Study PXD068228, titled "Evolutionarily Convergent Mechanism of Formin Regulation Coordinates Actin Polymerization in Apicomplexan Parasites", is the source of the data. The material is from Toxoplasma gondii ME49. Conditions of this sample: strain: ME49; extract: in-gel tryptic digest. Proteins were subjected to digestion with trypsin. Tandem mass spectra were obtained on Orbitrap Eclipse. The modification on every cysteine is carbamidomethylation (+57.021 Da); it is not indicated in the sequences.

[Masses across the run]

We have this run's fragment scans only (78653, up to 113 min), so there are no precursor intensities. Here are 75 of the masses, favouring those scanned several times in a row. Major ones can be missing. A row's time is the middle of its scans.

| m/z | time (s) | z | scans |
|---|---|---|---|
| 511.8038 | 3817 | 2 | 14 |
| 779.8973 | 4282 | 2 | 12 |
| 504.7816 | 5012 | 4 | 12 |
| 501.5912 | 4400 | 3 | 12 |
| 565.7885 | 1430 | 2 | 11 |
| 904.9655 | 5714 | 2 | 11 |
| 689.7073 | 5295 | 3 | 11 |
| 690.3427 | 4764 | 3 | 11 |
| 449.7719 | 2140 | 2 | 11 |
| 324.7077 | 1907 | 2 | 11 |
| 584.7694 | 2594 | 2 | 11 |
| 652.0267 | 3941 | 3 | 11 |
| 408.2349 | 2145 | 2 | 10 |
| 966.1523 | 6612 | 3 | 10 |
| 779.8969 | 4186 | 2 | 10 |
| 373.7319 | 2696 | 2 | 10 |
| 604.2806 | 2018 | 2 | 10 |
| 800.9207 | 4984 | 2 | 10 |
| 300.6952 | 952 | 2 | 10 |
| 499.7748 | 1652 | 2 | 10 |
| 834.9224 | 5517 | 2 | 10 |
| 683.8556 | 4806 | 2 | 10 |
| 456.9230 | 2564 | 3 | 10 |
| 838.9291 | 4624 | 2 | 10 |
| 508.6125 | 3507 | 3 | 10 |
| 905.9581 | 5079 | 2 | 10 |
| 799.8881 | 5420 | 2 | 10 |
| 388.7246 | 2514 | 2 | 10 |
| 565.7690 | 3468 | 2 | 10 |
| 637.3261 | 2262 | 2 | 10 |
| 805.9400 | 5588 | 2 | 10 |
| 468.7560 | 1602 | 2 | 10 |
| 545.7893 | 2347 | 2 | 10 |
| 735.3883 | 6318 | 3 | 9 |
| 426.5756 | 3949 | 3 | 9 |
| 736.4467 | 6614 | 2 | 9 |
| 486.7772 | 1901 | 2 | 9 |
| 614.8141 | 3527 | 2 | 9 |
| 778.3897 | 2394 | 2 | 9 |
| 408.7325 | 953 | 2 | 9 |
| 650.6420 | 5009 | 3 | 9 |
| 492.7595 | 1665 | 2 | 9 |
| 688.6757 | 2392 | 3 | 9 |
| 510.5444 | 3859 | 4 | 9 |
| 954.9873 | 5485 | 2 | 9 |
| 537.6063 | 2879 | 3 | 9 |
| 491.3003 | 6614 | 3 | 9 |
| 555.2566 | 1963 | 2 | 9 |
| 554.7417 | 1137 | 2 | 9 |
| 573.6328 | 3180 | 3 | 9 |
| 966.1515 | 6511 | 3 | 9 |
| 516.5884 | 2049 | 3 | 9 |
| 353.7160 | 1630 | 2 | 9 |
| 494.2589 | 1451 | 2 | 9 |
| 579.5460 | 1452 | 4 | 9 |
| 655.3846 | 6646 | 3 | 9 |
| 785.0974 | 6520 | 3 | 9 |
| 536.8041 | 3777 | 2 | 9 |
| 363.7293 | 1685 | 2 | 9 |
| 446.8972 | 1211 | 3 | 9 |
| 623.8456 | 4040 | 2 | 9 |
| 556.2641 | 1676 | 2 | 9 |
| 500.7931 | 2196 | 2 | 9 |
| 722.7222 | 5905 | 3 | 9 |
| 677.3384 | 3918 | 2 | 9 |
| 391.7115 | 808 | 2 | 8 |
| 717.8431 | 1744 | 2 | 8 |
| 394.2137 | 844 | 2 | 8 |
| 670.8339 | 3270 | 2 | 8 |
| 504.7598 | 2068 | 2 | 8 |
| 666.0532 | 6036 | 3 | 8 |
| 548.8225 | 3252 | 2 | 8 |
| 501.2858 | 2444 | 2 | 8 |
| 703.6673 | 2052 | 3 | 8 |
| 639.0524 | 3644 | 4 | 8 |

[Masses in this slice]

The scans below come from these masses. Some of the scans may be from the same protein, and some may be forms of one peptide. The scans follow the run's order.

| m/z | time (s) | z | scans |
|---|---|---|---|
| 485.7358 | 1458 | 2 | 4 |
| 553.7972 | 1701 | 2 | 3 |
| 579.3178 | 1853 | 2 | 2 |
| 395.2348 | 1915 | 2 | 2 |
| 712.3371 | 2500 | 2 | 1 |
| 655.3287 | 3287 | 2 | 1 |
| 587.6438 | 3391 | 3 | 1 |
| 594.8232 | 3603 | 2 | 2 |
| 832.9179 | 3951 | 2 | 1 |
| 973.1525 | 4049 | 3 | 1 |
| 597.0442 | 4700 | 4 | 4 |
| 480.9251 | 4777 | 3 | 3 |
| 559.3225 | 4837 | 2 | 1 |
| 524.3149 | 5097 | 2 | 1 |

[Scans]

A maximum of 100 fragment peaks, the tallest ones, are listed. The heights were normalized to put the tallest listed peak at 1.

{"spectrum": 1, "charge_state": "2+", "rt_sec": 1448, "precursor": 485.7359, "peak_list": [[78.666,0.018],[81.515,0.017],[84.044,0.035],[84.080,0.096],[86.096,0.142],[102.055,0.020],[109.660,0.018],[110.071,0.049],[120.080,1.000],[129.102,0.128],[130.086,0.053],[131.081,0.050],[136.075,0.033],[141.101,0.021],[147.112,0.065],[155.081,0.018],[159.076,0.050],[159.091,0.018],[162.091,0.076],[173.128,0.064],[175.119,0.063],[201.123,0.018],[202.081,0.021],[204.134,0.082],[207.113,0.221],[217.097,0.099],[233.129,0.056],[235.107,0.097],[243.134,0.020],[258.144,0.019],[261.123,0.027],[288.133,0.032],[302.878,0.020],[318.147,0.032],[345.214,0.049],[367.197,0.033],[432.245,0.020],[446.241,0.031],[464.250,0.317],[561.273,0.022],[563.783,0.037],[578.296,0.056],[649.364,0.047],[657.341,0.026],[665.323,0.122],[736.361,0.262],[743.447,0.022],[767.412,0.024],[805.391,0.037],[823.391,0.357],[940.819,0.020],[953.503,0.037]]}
Plausible peptides: {"FSASNPYGK": 0.99}
Peak labels: 84.080: imm K-NH3; 120.080: imm F; 129.102: y1-H2O; 130.086: y1-NH3; 131.081: internal-SA-CO; 136.075: imm Y; 147.112: y1; 159.076: internal-SA; 202.081: internal-SN; 204.134: y2; 207.113: a2; 217.097: b2-H2O; 233.129: internal-PY-CO; 235.107: b2; 261.123: internal-PY; 288.133: b3-H2O; 318.147: internal-PYG; 367.197: y3; 446.241: y4-H2O; 464.250: y4; 578.296: y5; 665.323: y6; 736.361: y7; 823.391: y8

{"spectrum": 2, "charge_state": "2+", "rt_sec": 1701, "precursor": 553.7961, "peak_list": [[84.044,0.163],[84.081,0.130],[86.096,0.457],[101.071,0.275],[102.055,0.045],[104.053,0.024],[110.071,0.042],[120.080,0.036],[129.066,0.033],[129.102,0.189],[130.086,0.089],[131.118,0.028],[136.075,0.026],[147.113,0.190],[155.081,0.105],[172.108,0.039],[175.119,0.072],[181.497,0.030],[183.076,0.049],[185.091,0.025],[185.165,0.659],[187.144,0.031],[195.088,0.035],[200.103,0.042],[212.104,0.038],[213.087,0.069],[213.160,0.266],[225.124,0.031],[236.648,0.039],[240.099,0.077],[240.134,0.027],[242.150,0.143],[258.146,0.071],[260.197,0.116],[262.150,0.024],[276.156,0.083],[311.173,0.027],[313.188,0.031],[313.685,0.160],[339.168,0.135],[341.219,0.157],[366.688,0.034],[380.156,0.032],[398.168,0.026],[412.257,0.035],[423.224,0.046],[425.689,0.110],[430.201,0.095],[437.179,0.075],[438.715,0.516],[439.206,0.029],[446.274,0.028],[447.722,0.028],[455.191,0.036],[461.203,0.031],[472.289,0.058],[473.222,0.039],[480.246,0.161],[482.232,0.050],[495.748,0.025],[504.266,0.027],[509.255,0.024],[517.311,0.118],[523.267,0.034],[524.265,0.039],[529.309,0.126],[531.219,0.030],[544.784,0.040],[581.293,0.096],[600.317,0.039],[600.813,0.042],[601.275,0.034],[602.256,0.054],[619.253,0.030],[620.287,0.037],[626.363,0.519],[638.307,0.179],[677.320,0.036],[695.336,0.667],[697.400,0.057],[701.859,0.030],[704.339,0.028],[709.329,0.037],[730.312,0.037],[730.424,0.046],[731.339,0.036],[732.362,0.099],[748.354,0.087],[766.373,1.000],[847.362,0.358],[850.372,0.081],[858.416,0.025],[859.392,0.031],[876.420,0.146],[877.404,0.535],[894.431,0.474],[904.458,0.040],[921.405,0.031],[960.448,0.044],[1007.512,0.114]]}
Plausible peptides: {"VLQAGGTGFEK": 0.99}
Peak labels: 84.044: imm E-H2O; 84.081: imm K-NH3; 86.096: imm L/I; 101.071: imm Q; 102.055: imm E; 120.080: imm F; 129.066: internal-AG; 129.102: y1-H2O; 130.086: y1-NH3; 147.113: y1; 172.108: internal-QA-CO; 185.165: a2; 200.103: internal-QA; 213.160: b2; 242.150: internal-LQ; 258.146: y2-H2O; 276.156: y2; 313.188: internal-LQA; 339.168: y7-H2O(2+); 341.219: b3; 412.257: b4; 423.224: y3; 438.715: y9-H2O(2+); 439.206: y9-NH3(2+); 447.722: y9(2+); 480.246: y4; 495.748: y10-NH3(2+); 504.266: y10(2+); 581.293: y5; 677.320: y7-H2O; 695.336: y7; 766.373: y8; 876.420: y9-H2O; 877.404: y9-NH3; 894.431: y9; 1007.512: y10

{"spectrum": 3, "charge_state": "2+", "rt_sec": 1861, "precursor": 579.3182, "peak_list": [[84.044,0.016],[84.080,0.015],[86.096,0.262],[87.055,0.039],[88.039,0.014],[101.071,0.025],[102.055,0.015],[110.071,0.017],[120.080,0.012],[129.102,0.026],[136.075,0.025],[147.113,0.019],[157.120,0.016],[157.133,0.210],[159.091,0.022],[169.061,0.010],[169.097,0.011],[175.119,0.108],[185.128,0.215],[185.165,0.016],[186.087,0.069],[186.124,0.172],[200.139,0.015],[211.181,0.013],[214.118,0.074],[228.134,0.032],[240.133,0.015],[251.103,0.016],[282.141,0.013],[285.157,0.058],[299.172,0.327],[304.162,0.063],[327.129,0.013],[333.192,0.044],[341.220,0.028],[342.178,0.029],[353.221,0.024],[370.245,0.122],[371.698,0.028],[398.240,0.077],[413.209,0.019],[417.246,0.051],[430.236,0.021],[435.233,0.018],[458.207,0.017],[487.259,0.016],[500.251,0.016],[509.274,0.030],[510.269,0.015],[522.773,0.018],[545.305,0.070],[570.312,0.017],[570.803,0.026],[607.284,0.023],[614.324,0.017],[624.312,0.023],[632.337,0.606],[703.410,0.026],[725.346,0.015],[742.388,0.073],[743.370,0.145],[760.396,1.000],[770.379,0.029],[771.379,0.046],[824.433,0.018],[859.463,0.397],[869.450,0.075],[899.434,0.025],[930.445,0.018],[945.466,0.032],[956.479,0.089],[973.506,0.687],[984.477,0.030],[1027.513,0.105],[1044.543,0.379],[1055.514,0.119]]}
Plausible peptides: {"IANVQSQLER": 0.99}
Peak labels: 84.044: imm E-H2O; 86.096: imm L/I; 87.055: imm N; 101.071: imm Q; 102.055: imm E; 157.133: a2; 175.119: y1; 185.128: b2; 186.087: internal-AN; 186.124: internal-NV-CO; 200.139: internal-VQ-CO; 214.118: internal-NV; 228.134: internal-VQ; 285.157: internal-ANV; 299.172: b3; 304.162: y2; 342.178: internal-NVQ; 370.245: a4; 371.698: y6-H2O(2+); 398.240: b4; 417.246: y3; 430.236: y7(2+); 487.259: y8(2+); 509.274: b5-NH3; 522.773: y9(2+); 545.305: y4; 570.312: precursor-H2O(2+); 570.803: precursor-NH3(2+); 614.324: y5-H2O; 632.337: y5; 742.388: y6-H2O; 743.370: y6-NH3; 760.396: y6; 859.463: y7; 956.479: y8-NH3; 973.506: y8; 1027.513: y9-NH3; 1044.543: y9

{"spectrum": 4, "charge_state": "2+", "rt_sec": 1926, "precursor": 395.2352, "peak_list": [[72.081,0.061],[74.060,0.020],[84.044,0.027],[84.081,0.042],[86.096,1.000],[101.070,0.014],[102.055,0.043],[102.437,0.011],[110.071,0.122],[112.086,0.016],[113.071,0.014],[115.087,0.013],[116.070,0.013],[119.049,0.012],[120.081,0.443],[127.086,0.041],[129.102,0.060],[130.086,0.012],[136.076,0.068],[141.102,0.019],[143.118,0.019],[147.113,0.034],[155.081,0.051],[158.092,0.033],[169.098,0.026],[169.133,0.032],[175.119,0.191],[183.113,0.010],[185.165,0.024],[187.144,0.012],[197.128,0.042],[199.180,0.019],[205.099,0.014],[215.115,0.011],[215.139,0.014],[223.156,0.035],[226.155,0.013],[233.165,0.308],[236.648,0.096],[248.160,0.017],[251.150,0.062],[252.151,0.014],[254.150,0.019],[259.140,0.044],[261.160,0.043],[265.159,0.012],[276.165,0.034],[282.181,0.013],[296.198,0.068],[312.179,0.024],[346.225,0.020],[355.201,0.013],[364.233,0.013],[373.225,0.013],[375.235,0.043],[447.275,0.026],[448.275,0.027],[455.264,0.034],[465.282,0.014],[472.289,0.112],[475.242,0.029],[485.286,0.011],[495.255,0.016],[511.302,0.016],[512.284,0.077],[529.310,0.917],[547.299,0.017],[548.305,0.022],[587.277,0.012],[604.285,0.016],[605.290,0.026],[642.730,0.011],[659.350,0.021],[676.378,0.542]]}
Plausible peptides: none found

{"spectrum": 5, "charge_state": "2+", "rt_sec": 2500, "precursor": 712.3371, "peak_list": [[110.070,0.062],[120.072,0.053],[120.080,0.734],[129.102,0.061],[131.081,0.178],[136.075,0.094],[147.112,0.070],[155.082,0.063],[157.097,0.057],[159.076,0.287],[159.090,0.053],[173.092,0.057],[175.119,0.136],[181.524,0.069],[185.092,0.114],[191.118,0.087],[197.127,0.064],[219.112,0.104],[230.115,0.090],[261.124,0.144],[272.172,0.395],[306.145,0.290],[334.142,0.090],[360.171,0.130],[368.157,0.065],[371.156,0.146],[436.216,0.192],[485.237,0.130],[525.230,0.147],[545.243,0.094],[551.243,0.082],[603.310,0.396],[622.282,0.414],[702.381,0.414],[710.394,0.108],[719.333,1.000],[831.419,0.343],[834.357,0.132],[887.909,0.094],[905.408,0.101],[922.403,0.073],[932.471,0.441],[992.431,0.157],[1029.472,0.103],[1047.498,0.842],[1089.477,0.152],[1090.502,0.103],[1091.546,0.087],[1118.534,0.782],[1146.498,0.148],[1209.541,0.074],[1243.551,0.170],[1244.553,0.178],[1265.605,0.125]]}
Plausible peptides: {"SAFADTEVTTEPR": 0.99}
Peak labels: 120.080: imm F; 131.081: a2; 159.076: b2; 175.119: y1; 191.118: internal-AF-CO; 219.112: internal-AF; 272.172: y2; 306.145: b3; 334.142: internal-FAD; 485.237: y4-NH3; 603.310: y5; 702.381: y6; 831.419: y7; 932.471: y8; 1029.472: y9-H2O; 1047.498: y9; 1118.534: y10; 1265.605: y11
Probable co-eluting peptide: SAASSVVSTTPGPSADPADSSSR (3+), giving 230.115: b3; 436.216: y4; 551.243: y5; 622.282: y6; 719.333: y7; 834.357: y8; 992.431: y10; 1089.477: y11; 1146.498: y12; 1243.551: y13

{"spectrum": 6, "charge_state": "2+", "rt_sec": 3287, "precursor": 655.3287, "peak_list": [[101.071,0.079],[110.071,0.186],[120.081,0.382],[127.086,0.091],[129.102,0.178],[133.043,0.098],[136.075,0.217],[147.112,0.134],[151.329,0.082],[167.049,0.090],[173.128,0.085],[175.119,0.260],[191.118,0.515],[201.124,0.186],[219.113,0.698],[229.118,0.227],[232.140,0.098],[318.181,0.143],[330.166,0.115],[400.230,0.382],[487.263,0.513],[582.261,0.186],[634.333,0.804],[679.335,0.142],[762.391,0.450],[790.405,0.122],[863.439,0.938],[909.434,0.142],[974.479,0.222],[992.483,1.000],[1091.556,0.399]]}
Plausible peptides: {"AFVETQFSPAGR": 0.99}
Peak labels: 101.071: imm Q; 120.081: imm F; 175.119: y1; 191.118: a2; 201.124: internal-VE-CO; 219.113: b2; 229.118: internal-VE; 232.140: y2; 318.181: b3; 330.166: internal-VET; 400.230: y4; 487.263: y5; 634.333: y6; 762.391: y7; 863.439: y8; 974.479: y9-H2O; 992.483: y9; 1091.556: y10

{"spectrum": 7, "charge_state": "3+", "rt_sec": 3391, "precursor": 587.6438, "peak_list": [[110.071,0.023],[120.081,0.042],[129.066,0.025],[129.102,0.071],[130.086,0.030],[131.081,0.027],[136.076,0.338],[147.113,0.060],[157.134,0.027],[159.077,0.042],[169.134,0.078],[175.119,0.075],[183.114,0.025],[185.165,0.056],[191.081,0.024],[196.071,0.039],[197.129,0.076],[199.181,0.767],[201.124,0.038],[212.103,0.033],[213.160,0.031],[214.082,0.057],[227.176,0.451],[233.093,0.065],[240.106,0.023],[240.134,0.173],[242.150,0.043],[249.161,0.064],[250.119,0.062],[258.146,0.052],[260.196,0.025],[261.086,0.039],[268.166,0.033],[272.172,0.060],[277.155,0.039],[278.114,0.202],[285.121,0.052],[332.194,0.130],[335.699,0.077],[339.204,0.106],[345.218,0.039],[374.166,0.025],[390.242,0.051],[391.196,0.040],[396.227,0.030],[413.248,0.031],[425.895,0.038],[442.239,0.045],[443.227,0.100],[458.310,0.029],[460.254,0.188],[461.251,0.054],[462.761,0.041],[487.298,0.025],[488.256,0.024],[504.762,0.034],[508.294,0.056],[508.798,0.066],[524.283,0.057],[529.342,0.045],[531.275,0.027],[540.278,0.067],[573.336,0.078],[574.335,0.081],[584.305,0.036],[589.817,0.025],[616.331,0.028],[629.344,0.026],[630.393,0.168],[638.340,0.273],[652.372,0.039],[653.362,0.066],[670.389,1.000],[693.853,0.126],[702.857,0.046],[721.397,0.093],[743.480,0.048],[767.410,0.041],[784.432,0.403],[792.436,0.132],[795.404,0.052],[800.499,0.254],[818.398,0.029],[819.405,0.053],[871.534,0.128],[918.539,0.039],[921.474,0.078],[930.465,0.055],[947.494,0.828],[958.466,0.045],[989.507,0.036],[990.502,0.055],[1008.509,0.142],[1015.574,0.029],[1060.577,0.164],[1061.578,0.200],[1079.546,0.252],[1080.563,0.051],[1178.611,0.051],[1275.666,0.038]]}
Plausible peptides: {"GSLVEPVASEAFSSKPR": 0.99}
Peak labels: 120.081: imm F; 175.119: y1; 240.134: b3-H2O; 258.146: b3; 268.166: internal-PVA; 272.172: y2; 339.204: b4-H2O; 461.251: y8(2+); 487.298: y4; 504.762: y9(2+); 531.275: y10-H2O(2+); 540.278: y10(2+); 574.335: y5; 589.817: y11(2+); 638.340: y12(2+); 693.853: y13-H2O(2+); 702.857: y13(2+); 721.397: y6; 792.436: y7; 921.474: y8; 990.502: y9-H2O; 1008.509: y9; 1079.546: y10; 1178.611: y11; 1275.666: y12

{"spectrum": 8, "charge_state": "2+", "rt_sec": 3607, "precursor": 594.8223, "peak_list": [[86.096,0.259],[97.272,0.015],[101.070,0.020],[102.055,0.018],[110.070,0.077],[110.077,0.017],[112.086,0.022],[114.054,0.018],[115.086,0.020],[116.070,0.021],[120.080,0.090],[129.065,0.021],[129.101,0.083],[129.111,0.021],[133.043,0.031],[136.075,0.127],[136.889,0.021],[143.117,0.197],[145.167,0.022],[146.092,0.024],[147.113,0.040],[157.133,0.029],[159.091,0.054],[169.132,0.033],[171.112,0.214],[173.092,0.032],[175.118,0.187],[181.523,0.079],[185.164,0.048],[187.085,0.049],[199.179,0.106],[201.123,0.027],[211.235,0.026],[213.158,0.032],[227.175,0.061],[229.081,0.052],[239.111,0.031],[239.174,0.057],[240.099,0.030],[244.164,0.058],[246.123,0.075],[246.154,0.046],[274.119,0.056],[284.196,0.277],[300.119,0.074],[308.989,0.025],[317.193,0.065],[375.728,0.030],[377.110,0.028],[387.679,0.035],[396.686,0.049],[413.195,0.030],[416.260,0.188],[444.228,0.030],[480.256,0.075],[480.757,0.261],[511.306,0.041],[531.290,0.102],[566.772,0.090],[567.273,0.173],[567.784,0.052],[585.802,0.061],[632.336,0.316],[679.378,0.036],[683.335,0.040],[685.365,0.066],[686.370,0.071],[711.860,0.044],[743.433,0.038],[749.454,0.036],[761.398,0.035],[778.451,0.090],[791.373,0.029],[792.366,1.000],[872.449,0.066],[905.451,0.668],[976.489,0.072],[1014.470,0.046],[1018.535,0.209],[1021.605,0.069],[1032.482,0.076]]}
Plausible peptides: {"GILLCTDVAAR": 0.99}
Peak labels: 86.096: imm L/I; 112.086: imm R-NH3; 133.043: imm C(cam); 143.117: a2; 171.112: b2; 175.118: y1; 199.179: internal-IL-CO; 227.175: internal-IL; 246.154: y2; 274.119: internal-LC; 284.196: b3; 317.193: y3; 377.110: internal-CTD; 387.679: y7-H2O(2+); 396.686: y7(2+); 416.260: y4; 444.228: y8-H2O(2+); 531.290: y5; 632.336: y6; 792.366: y7; 872.449: b8; 905.451: y8; 1018.535: y9

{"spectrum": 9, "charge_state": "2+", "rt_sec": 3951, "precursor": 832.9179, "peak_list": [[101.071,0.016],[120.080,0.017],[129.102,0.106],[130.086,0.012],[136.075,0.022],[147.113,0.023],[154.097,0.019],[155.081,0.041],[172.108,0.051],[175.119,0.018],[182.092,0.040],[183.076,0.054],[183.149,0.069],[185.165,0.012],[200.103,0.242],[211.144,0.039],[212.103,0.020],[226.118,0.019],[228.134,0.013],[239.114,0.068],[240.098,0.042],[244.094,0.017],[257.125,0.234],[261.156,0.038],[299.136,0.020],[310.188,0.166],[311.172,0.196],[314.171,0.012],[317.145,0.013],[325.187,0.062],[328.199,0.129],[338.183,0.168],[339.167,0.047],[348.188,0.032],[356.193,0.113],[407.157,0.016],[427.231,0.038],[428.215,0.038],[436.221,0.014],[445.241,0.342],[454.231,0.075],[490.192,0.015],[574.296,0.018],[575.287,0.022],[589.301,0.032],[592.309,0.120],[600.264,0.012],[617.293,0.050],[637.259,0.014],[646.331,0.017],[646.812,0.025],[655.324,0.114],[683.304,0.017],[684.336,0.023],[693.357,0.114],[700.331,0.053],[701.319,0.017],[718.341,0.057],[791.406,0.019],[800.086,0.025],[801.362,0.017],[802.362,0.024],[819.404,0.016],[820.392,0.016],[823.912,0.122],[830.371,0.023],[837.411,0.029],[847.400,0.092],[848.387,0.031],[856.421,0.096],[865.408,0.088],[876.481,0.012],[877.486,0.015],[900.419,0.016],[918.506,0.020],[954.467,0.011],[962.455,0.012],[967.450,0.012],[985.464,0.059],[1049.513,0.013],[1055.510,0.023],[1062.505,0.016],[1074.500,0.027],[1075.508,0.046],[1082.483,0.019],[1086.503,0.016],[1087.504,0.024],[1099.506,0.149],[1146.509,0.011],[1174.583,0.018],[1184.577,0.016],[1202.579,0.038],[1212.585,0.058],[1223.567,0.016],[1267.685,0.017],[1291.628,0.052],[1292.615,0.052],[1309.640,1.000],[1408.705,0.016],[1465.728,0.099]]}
Plausible peptides: {"QAGVPLNEYTFPSNK": 0.99}
Peak labels: 101.071: a1; 120.080: imm F; 129.102: y1-H2O; 130.086: y1-NH3; 136.075: imm Y; 147.113: y1; 172.108: a2; 182.092: b2-H2O; 183.076: b2-NH3; 183.149: internal-PL-CO; 200.103: b2; 211.144: internal-PL; 228.134: internal-LN; 239.114: b3-H2O; 240.098: b3-NH3; 244.094: internal-NE; 257.125: b3; 261.156: y2; 299.136: internal-PSN; 325.187: internal-PLN; 328.199: a4; 338.183: b4-H2O; 339.167: b4-NH3; 348.188: y3; 356.193: b4; 407.157: internal-NEY; 427.231: y4-H2O; 428.215: y4-NH3; 436.221: b5-NH3; 445.241: y4; 454.231: internal-PLNE; 574.296: y5-H2O; 575.287: y5-NH3; 592.309: y5; 617.293: internal-PLNEY; 646.812: y11-NH3(2+); 655.324: y11(2+); 693.357: y6; 718.341: internal-PLNEYT; 791.406: b8-H2O; 823.912: precursor-H2O(2+); 856.421: y7; 954.467: b9-H2O; 967.450: y8-H2O; 985.464: y8; 1055.510: b10-H2O; 1082.483: y9-NH3; 1099.506: y9; 1202.579: b11-H2O; 1212.585: y10; 1291.628: y11-H2O; 1292.615: y11-NH3; 1309.640: y11; 1408.705: y12; 1465.728: y13

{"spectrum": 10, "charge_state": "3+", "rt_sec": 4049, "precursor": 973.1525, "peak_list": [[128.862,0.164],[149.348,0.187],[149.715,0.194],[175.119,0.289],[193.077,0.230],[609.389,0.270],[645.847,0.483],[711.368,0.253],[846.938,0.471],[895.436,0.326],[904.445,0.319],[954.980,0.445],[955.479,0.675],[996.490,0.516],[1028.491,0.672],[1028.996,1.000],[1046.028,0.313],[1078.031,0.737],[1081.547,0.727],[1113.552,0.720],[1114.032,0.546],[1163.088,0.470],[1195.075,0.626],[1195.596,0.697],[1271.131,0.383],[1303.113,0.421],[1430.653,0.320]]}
Plausible peptides: {"VTLSQYAVM(ox)TDTVSDQSGTRPVQVYR": 0.90}
Peak labels: 175.119: y1; 645.847: y11(2+); 846.938: y15(2+); 895.436: y16-H2O(2+); 904.445: y16(2+); 954.980: y17(2+); 955.479: y17(2+) 13C; 996.490: y18-CH4SO(2+); 1028.491: y18(2+); 1028.996: y18(2+) 13C; 1046.028: y19-CH4SO(2+); 1078.031: y19(2+); 1081.547: y20-CH4SO(2+); 1113.552: y20(2+); 1195.075: y21(2+)

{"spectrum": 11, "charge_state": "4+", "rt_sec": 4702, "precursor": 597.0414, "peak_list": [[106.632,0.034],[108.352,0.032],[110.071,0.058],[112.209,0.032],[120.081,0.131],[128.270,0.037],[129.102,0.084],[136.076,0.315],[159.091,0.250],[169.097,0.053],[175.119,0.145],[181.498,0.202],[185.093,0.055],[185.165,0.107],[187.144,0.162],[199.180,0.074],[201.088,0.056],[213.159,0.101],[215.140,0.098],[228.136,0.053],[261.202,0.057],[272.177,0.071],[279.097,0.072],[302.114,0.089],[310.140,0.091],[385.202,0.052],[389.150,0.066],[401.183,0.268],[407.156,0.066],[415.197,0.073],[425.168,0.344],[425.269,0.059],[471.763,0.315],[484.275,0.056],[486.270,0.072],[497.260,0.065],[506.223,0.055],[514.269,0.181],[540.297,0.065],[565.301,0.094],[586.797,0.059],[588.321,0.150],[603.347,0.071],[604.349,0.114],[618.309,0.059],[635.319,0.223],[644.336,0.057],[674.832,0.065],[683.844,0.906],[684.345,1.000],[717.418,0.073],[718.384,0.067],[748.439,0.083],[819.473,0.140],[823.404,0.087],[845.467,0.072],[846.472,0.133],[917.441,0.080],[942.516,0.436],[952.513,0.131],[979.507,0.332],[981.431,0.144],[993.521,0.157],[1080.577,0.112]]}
Plausible peptides: {"VDWIVQYDPPDDPKEYIHR": 0.99}
Peak labels: 110.071: imm H; 136.076: imm Y; 159.091: imm W; 175.119: y1; 310.140: internal-DPP; 401.183: b3; 407.156: internal-QYD; 415.197: internal-DWI; 425.168: internal-DPPD; 425.269: y3; 471.763: y7(2+); 486.270: a4; 506.223: internal-VQYD; 514.269: b4; 586.797: y9(2+); 588.321: y4; 635.319: y10(2+); 674.832: y11-H2O(2+); 683.844: y11(2+); 684.345: y11(2+) 13C; 845.467: y6; 942.516: y7

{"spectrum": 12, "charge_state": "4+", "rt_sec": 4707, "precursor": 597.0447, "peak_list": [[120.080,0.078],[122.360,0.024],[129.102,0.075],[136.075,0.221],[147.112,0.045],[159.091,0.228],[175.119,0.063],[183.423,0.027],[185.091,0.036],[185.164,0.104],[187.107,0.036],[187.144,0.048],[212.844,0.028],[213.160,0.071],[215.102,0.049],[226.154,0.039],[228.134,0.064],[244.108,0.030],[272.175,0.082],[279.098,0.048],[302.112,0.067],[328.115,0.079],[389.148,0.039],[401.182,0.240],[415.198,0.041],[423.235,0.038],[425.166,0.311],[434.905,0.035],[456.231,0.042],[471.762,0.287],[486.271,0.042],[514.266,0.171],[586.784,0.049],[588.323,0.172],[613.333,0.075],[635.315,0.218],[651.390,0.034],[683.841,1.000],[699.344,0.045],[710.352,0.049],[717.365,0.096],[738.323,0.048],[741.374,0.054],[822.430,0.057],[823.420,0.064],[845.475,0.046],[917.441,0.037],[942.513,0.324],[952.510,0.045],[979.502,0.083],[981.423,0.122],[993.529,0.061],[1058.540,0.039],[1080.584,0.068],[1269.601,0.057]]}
Same precursor as scan 11 and at about the same time. Recurring here: scan 11's b4, y1, y4, y7, y7(2+), y9(2+), y10(2+) and y11(2+).
Plausible peptides: {"VDWIVQYDPPDDPKEYIHR": 0.99}
Peak labels: 136.075: imm Y; 159.091: imm W; 175.119: y1; 185.164: internal-IV-CO; 187.107: a2; 213.160: internal-IV; 215.102: b2; 226.154: internal-PK; 228.134: internal-VQ; 279.098: internal-YD; 302.112: internal-DW; 328.115: internal-PDD; 401.182: b3; 415.198: internal-DWI; 423.235: y6(2+); 425.166: internal-DPPD; 456.231: y11(3+); 471.762: y7(2+); 486.271: a4; 514.266: b4; 586.784: y9(2+); 588.323: y4; 613.333: b5; 635.315: y10(2+); 683.841: y11(2+); 717.365: y5; 942.513: y7

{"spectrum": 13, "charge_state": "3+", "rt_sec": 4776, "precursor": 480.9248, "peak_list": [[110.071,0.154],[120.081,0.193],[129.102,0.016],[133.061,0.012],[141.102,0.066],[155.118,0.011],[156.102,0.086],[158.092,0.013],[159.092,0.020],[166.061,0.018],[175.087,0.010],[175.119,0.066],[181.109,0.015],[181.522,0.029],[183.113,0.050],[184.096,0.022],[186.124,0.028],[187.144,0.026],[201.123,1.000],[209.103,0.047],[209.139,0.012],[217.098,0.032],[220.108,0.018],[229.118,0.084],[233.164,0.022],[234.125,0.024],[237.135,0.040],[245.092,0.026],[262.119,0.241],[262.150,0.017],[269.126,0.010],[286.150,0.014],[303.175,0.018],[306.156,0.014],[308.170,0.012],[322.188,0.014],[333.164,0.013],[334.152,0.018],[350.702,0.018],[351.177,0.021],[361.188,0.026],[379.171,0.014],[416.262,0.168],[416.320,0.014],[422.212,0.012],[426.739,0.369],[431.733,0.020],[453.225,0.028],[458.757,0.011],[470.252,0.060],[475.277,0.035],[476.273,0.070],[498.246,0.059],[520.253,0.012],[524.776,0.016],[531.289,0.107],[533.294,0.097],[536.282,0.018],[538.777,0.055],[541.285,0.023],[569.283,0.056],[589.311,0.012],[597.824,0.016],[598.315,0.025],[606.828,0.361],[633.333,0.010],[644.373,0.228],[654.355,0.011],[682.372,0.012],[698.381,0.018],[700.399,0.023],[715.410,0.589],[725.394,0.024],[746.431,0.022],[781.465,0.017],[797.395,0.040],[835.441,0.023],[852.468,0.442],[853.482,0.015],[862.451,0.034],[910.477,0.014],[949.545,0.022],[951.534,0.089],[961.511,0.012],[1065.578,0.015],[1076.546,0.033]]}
Plausible peptides: {"DIFNVHALDLQR": 0.99}
Peak labels: 110.071: imm H; 120.081: imm F; 158.092: y1-NH3; 175.119: y1; 181.109: internal-HA-CO; 201.123: a2; 209.103: internal-HA; 209.139: internal-VH-CO; 229.118: b2; 234.125: internal-FN-CO; 237.135: internal-VH; 262.119: internal-FN; 286.150: y2-NH3; 303.175: y2; 308.170: internal-VHA; 322.188: internal-HAL; 351.177: internal-NVH; 361.188: internal-FNV; 416.262: y3; 422.212: internal-NVHA; 426.739: y7(2+); 476.273: y8(2+); 498.246: internal-FNVH; 524.776: y9-NH3(2+); 531.289: y4; 533.294: y9(2+); 597.824: y10-H2O(2+); 598.315: y10-NH3(2+); 606.828: y10(2+); 644.373: y5; 698.381: y6-NH3; 715.410: y6; 797.395: b7; 835.441: y7-NH3; 852.468: y7; 910.477: b8; 951.534: y8; 1065.578: y9

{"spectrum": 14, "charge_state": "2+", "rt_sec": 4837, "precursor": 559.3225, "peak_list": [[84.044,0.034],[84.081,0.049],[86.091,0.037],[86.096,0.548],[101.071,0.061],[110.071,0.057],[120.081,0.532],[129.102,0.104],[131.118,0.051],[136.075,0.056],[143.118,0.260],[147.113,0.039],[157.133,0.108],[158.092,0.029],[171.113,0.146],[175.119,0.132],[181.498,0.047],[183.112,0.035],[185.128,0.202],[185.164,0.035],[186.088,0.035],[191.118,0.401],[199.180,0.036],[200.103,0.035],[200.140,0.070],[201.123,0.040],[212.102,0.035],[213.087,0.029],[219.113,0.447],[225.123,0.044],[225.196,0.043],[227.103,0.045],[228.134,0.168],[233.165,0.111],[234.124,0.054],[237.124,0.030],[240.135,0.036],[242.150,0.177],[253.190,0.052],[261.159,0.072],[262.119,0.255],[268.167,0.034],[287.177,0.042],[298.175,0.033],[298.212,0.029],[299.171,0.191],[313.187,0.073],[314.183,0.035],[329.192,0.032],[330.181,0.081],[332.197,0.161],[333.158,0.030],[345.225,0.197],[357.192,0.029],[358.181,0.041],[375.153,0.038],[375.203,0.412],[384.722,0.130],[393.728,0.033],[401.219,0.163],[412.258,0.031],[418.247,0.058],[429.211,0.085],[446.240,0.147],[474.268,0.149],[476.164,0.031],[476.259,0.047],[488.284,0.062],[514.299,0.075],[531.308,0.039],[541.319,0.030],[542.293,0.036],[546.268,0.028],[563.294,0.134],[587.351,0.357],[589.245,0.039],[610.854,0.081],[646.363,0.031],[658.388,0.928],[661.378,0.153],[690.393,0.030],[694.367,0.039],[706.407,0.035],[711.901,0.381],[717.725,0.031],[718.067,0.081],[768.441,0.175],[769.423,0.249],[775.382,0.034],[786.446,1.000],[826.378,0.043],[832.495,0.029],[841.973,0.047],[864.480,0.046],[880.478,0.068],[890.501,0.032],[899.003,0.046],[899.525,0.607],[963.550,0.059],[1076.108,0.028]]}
Plausible peptides: {"AFIQALEGLR": 0.99}
Peak labels: 84.044: imm E-H2O; 86.096: imm L/I; 101.071: imm Q; 120.081: imm F; 143.118: internal-GL-CO; 157.133: internal-AL-CO; 158.092: y1-NH3; 171.113: internal-GL; 175.119: y1; 185.128: internal-AL; 191.118: a2; 200.103: internal-QA; 219.113: b2; 233.165: internal-FI-CO; 242.150: internal-IQ; 261.159: internal-FI; 313.187: internal-IQA; 314.183: b3-H2O; 332.197: b3; 345.225: y3; 384.722: y7-H2O(2+); 393.728: y7(2+); 474.268: y4; 587.351: y5; 658.388: y6; 768.441: y7-H2O; 769.423: y7-NH3; 786.446: y7; 899.525: y8

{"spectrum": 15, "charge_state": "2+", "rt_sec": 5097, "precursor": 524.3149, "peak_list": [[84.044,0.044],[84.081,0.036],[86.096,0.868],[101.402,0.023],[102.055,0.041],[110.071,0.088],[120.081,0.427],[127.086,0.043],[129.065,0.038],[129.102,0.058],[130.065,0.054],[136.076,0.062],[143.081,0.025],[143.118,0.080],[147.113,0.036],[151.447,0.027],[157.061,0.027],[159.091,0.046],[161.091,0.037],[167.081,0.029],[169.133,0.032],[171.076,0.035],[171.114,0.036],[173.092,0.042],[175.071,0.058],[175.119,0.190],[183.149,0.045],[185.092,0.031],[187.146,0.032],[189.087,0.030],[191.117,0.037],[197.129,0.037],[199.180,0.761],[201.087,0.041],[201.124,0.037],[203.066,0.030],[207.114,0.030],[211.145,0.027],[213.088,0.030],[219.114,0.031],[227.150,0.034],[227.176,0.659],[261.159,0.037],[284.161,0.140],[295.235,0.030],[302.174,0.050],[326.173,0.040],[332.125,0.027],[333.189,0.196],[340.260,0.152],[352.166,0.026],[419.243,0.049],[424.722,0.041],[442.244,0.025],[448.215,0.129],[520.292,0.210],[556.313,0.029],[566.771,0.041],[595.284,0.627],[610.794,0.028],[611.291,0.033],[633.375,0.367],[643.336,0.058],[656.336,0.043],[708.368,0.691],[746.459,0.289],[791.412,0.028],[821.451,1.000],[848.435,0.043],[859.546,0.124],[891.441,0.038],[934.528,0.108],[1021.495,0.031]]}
Plausible peptides: {"LLLLFDSAR": 0.99}
Peak labels: 86.096: imm L/I; 120.081: imm F; 175.071: internal-DS-CO; 175.119: y1; 199.180: a2; 203.066: internal-DS; 227.176: b2; 261.159: internal-LF; 333.189: y3; 340.260: b3; 448.215: y4; 595.284: y5; 708.368: y6; 821.451: y7; 934.528: y8

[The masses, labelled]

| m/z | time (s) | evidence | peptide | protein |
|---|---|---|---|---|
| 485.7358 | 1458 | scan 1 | FSASNPYGK | ATP-dependent RNA helicase (A0A125YGG5) |
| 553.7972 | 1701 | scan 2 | VLQAGGTGFEK | Transmembrane protein (A0A125YQU7) |
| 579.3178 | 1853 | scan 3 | IANVQSQLER | ATP-dependent RNA helicase (A0A125YGG5) |
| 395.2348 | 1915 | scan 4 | not assigned | - |
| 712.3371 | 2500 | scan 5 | SAFADTEVTTEPR | Transmembrane protein (S8EYV0) |
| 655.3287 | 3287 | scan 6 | AFVETQFSPAGR | Transmembrane protein (S8EYV0) |
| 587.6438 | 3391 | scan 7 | GSLVEPVASEAFSSKPR | Transmembrane protein (S8EYV0) |
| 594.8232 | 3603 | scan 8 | GILLCTDVAAR | ATP-dependent RNA helicase (A0A125YGG5) |
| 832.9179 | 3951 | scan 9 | QAGVPLNEYTFPSNK | ATP-dependent RNA helicase (A0A125YGG5) |
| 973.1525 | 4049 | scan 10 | VTLSQYAVM(ox)TDTVSDQSGTRPVQVYR | Transmembrane protein (A0A125YQU7) |
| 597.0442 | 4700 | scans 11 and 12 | VDWIVQYDPPDDPKEYIHR | ATP-dependent RNA helicase (A0A125YGG5) |
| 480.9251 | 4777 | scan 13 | DIFNVHALDLQR | ATP-dependent RNA helicase (A0A125YGG5) |
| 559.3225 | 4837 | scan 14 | AFIQALEGLR | Transmembrane protein (S8EYV0) |
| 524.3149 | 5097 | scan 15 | LLLLFDSAR | Transmembrane protein (S8EYV0) |

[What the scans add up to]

- Scans 1, 3, 8, 9, 11, 12 and 13: 6 peptides of ATP-dependent RNA helicase (TGME49_312990, A0A125YGG5). These scans cover residues 380-390, 397-415, 446-470, 500-511 and 550-558 of its 569 residues.
- Scans 2 and 10: 2 peptides of Transmembrane protein (TGME49_241000, A0A125YQU7). These scans cover residues 137-162 and 199-209 of its 233 residues.
- Scans 5, 6, 7, 14 and 15: 5 peptides of Transmembrane protein (TGME49_267690, S8EYV0). These scans cover residues 402-414, 975-991, 1127-1138, 1584-1593 and 1778-1786 of its 1928 residues.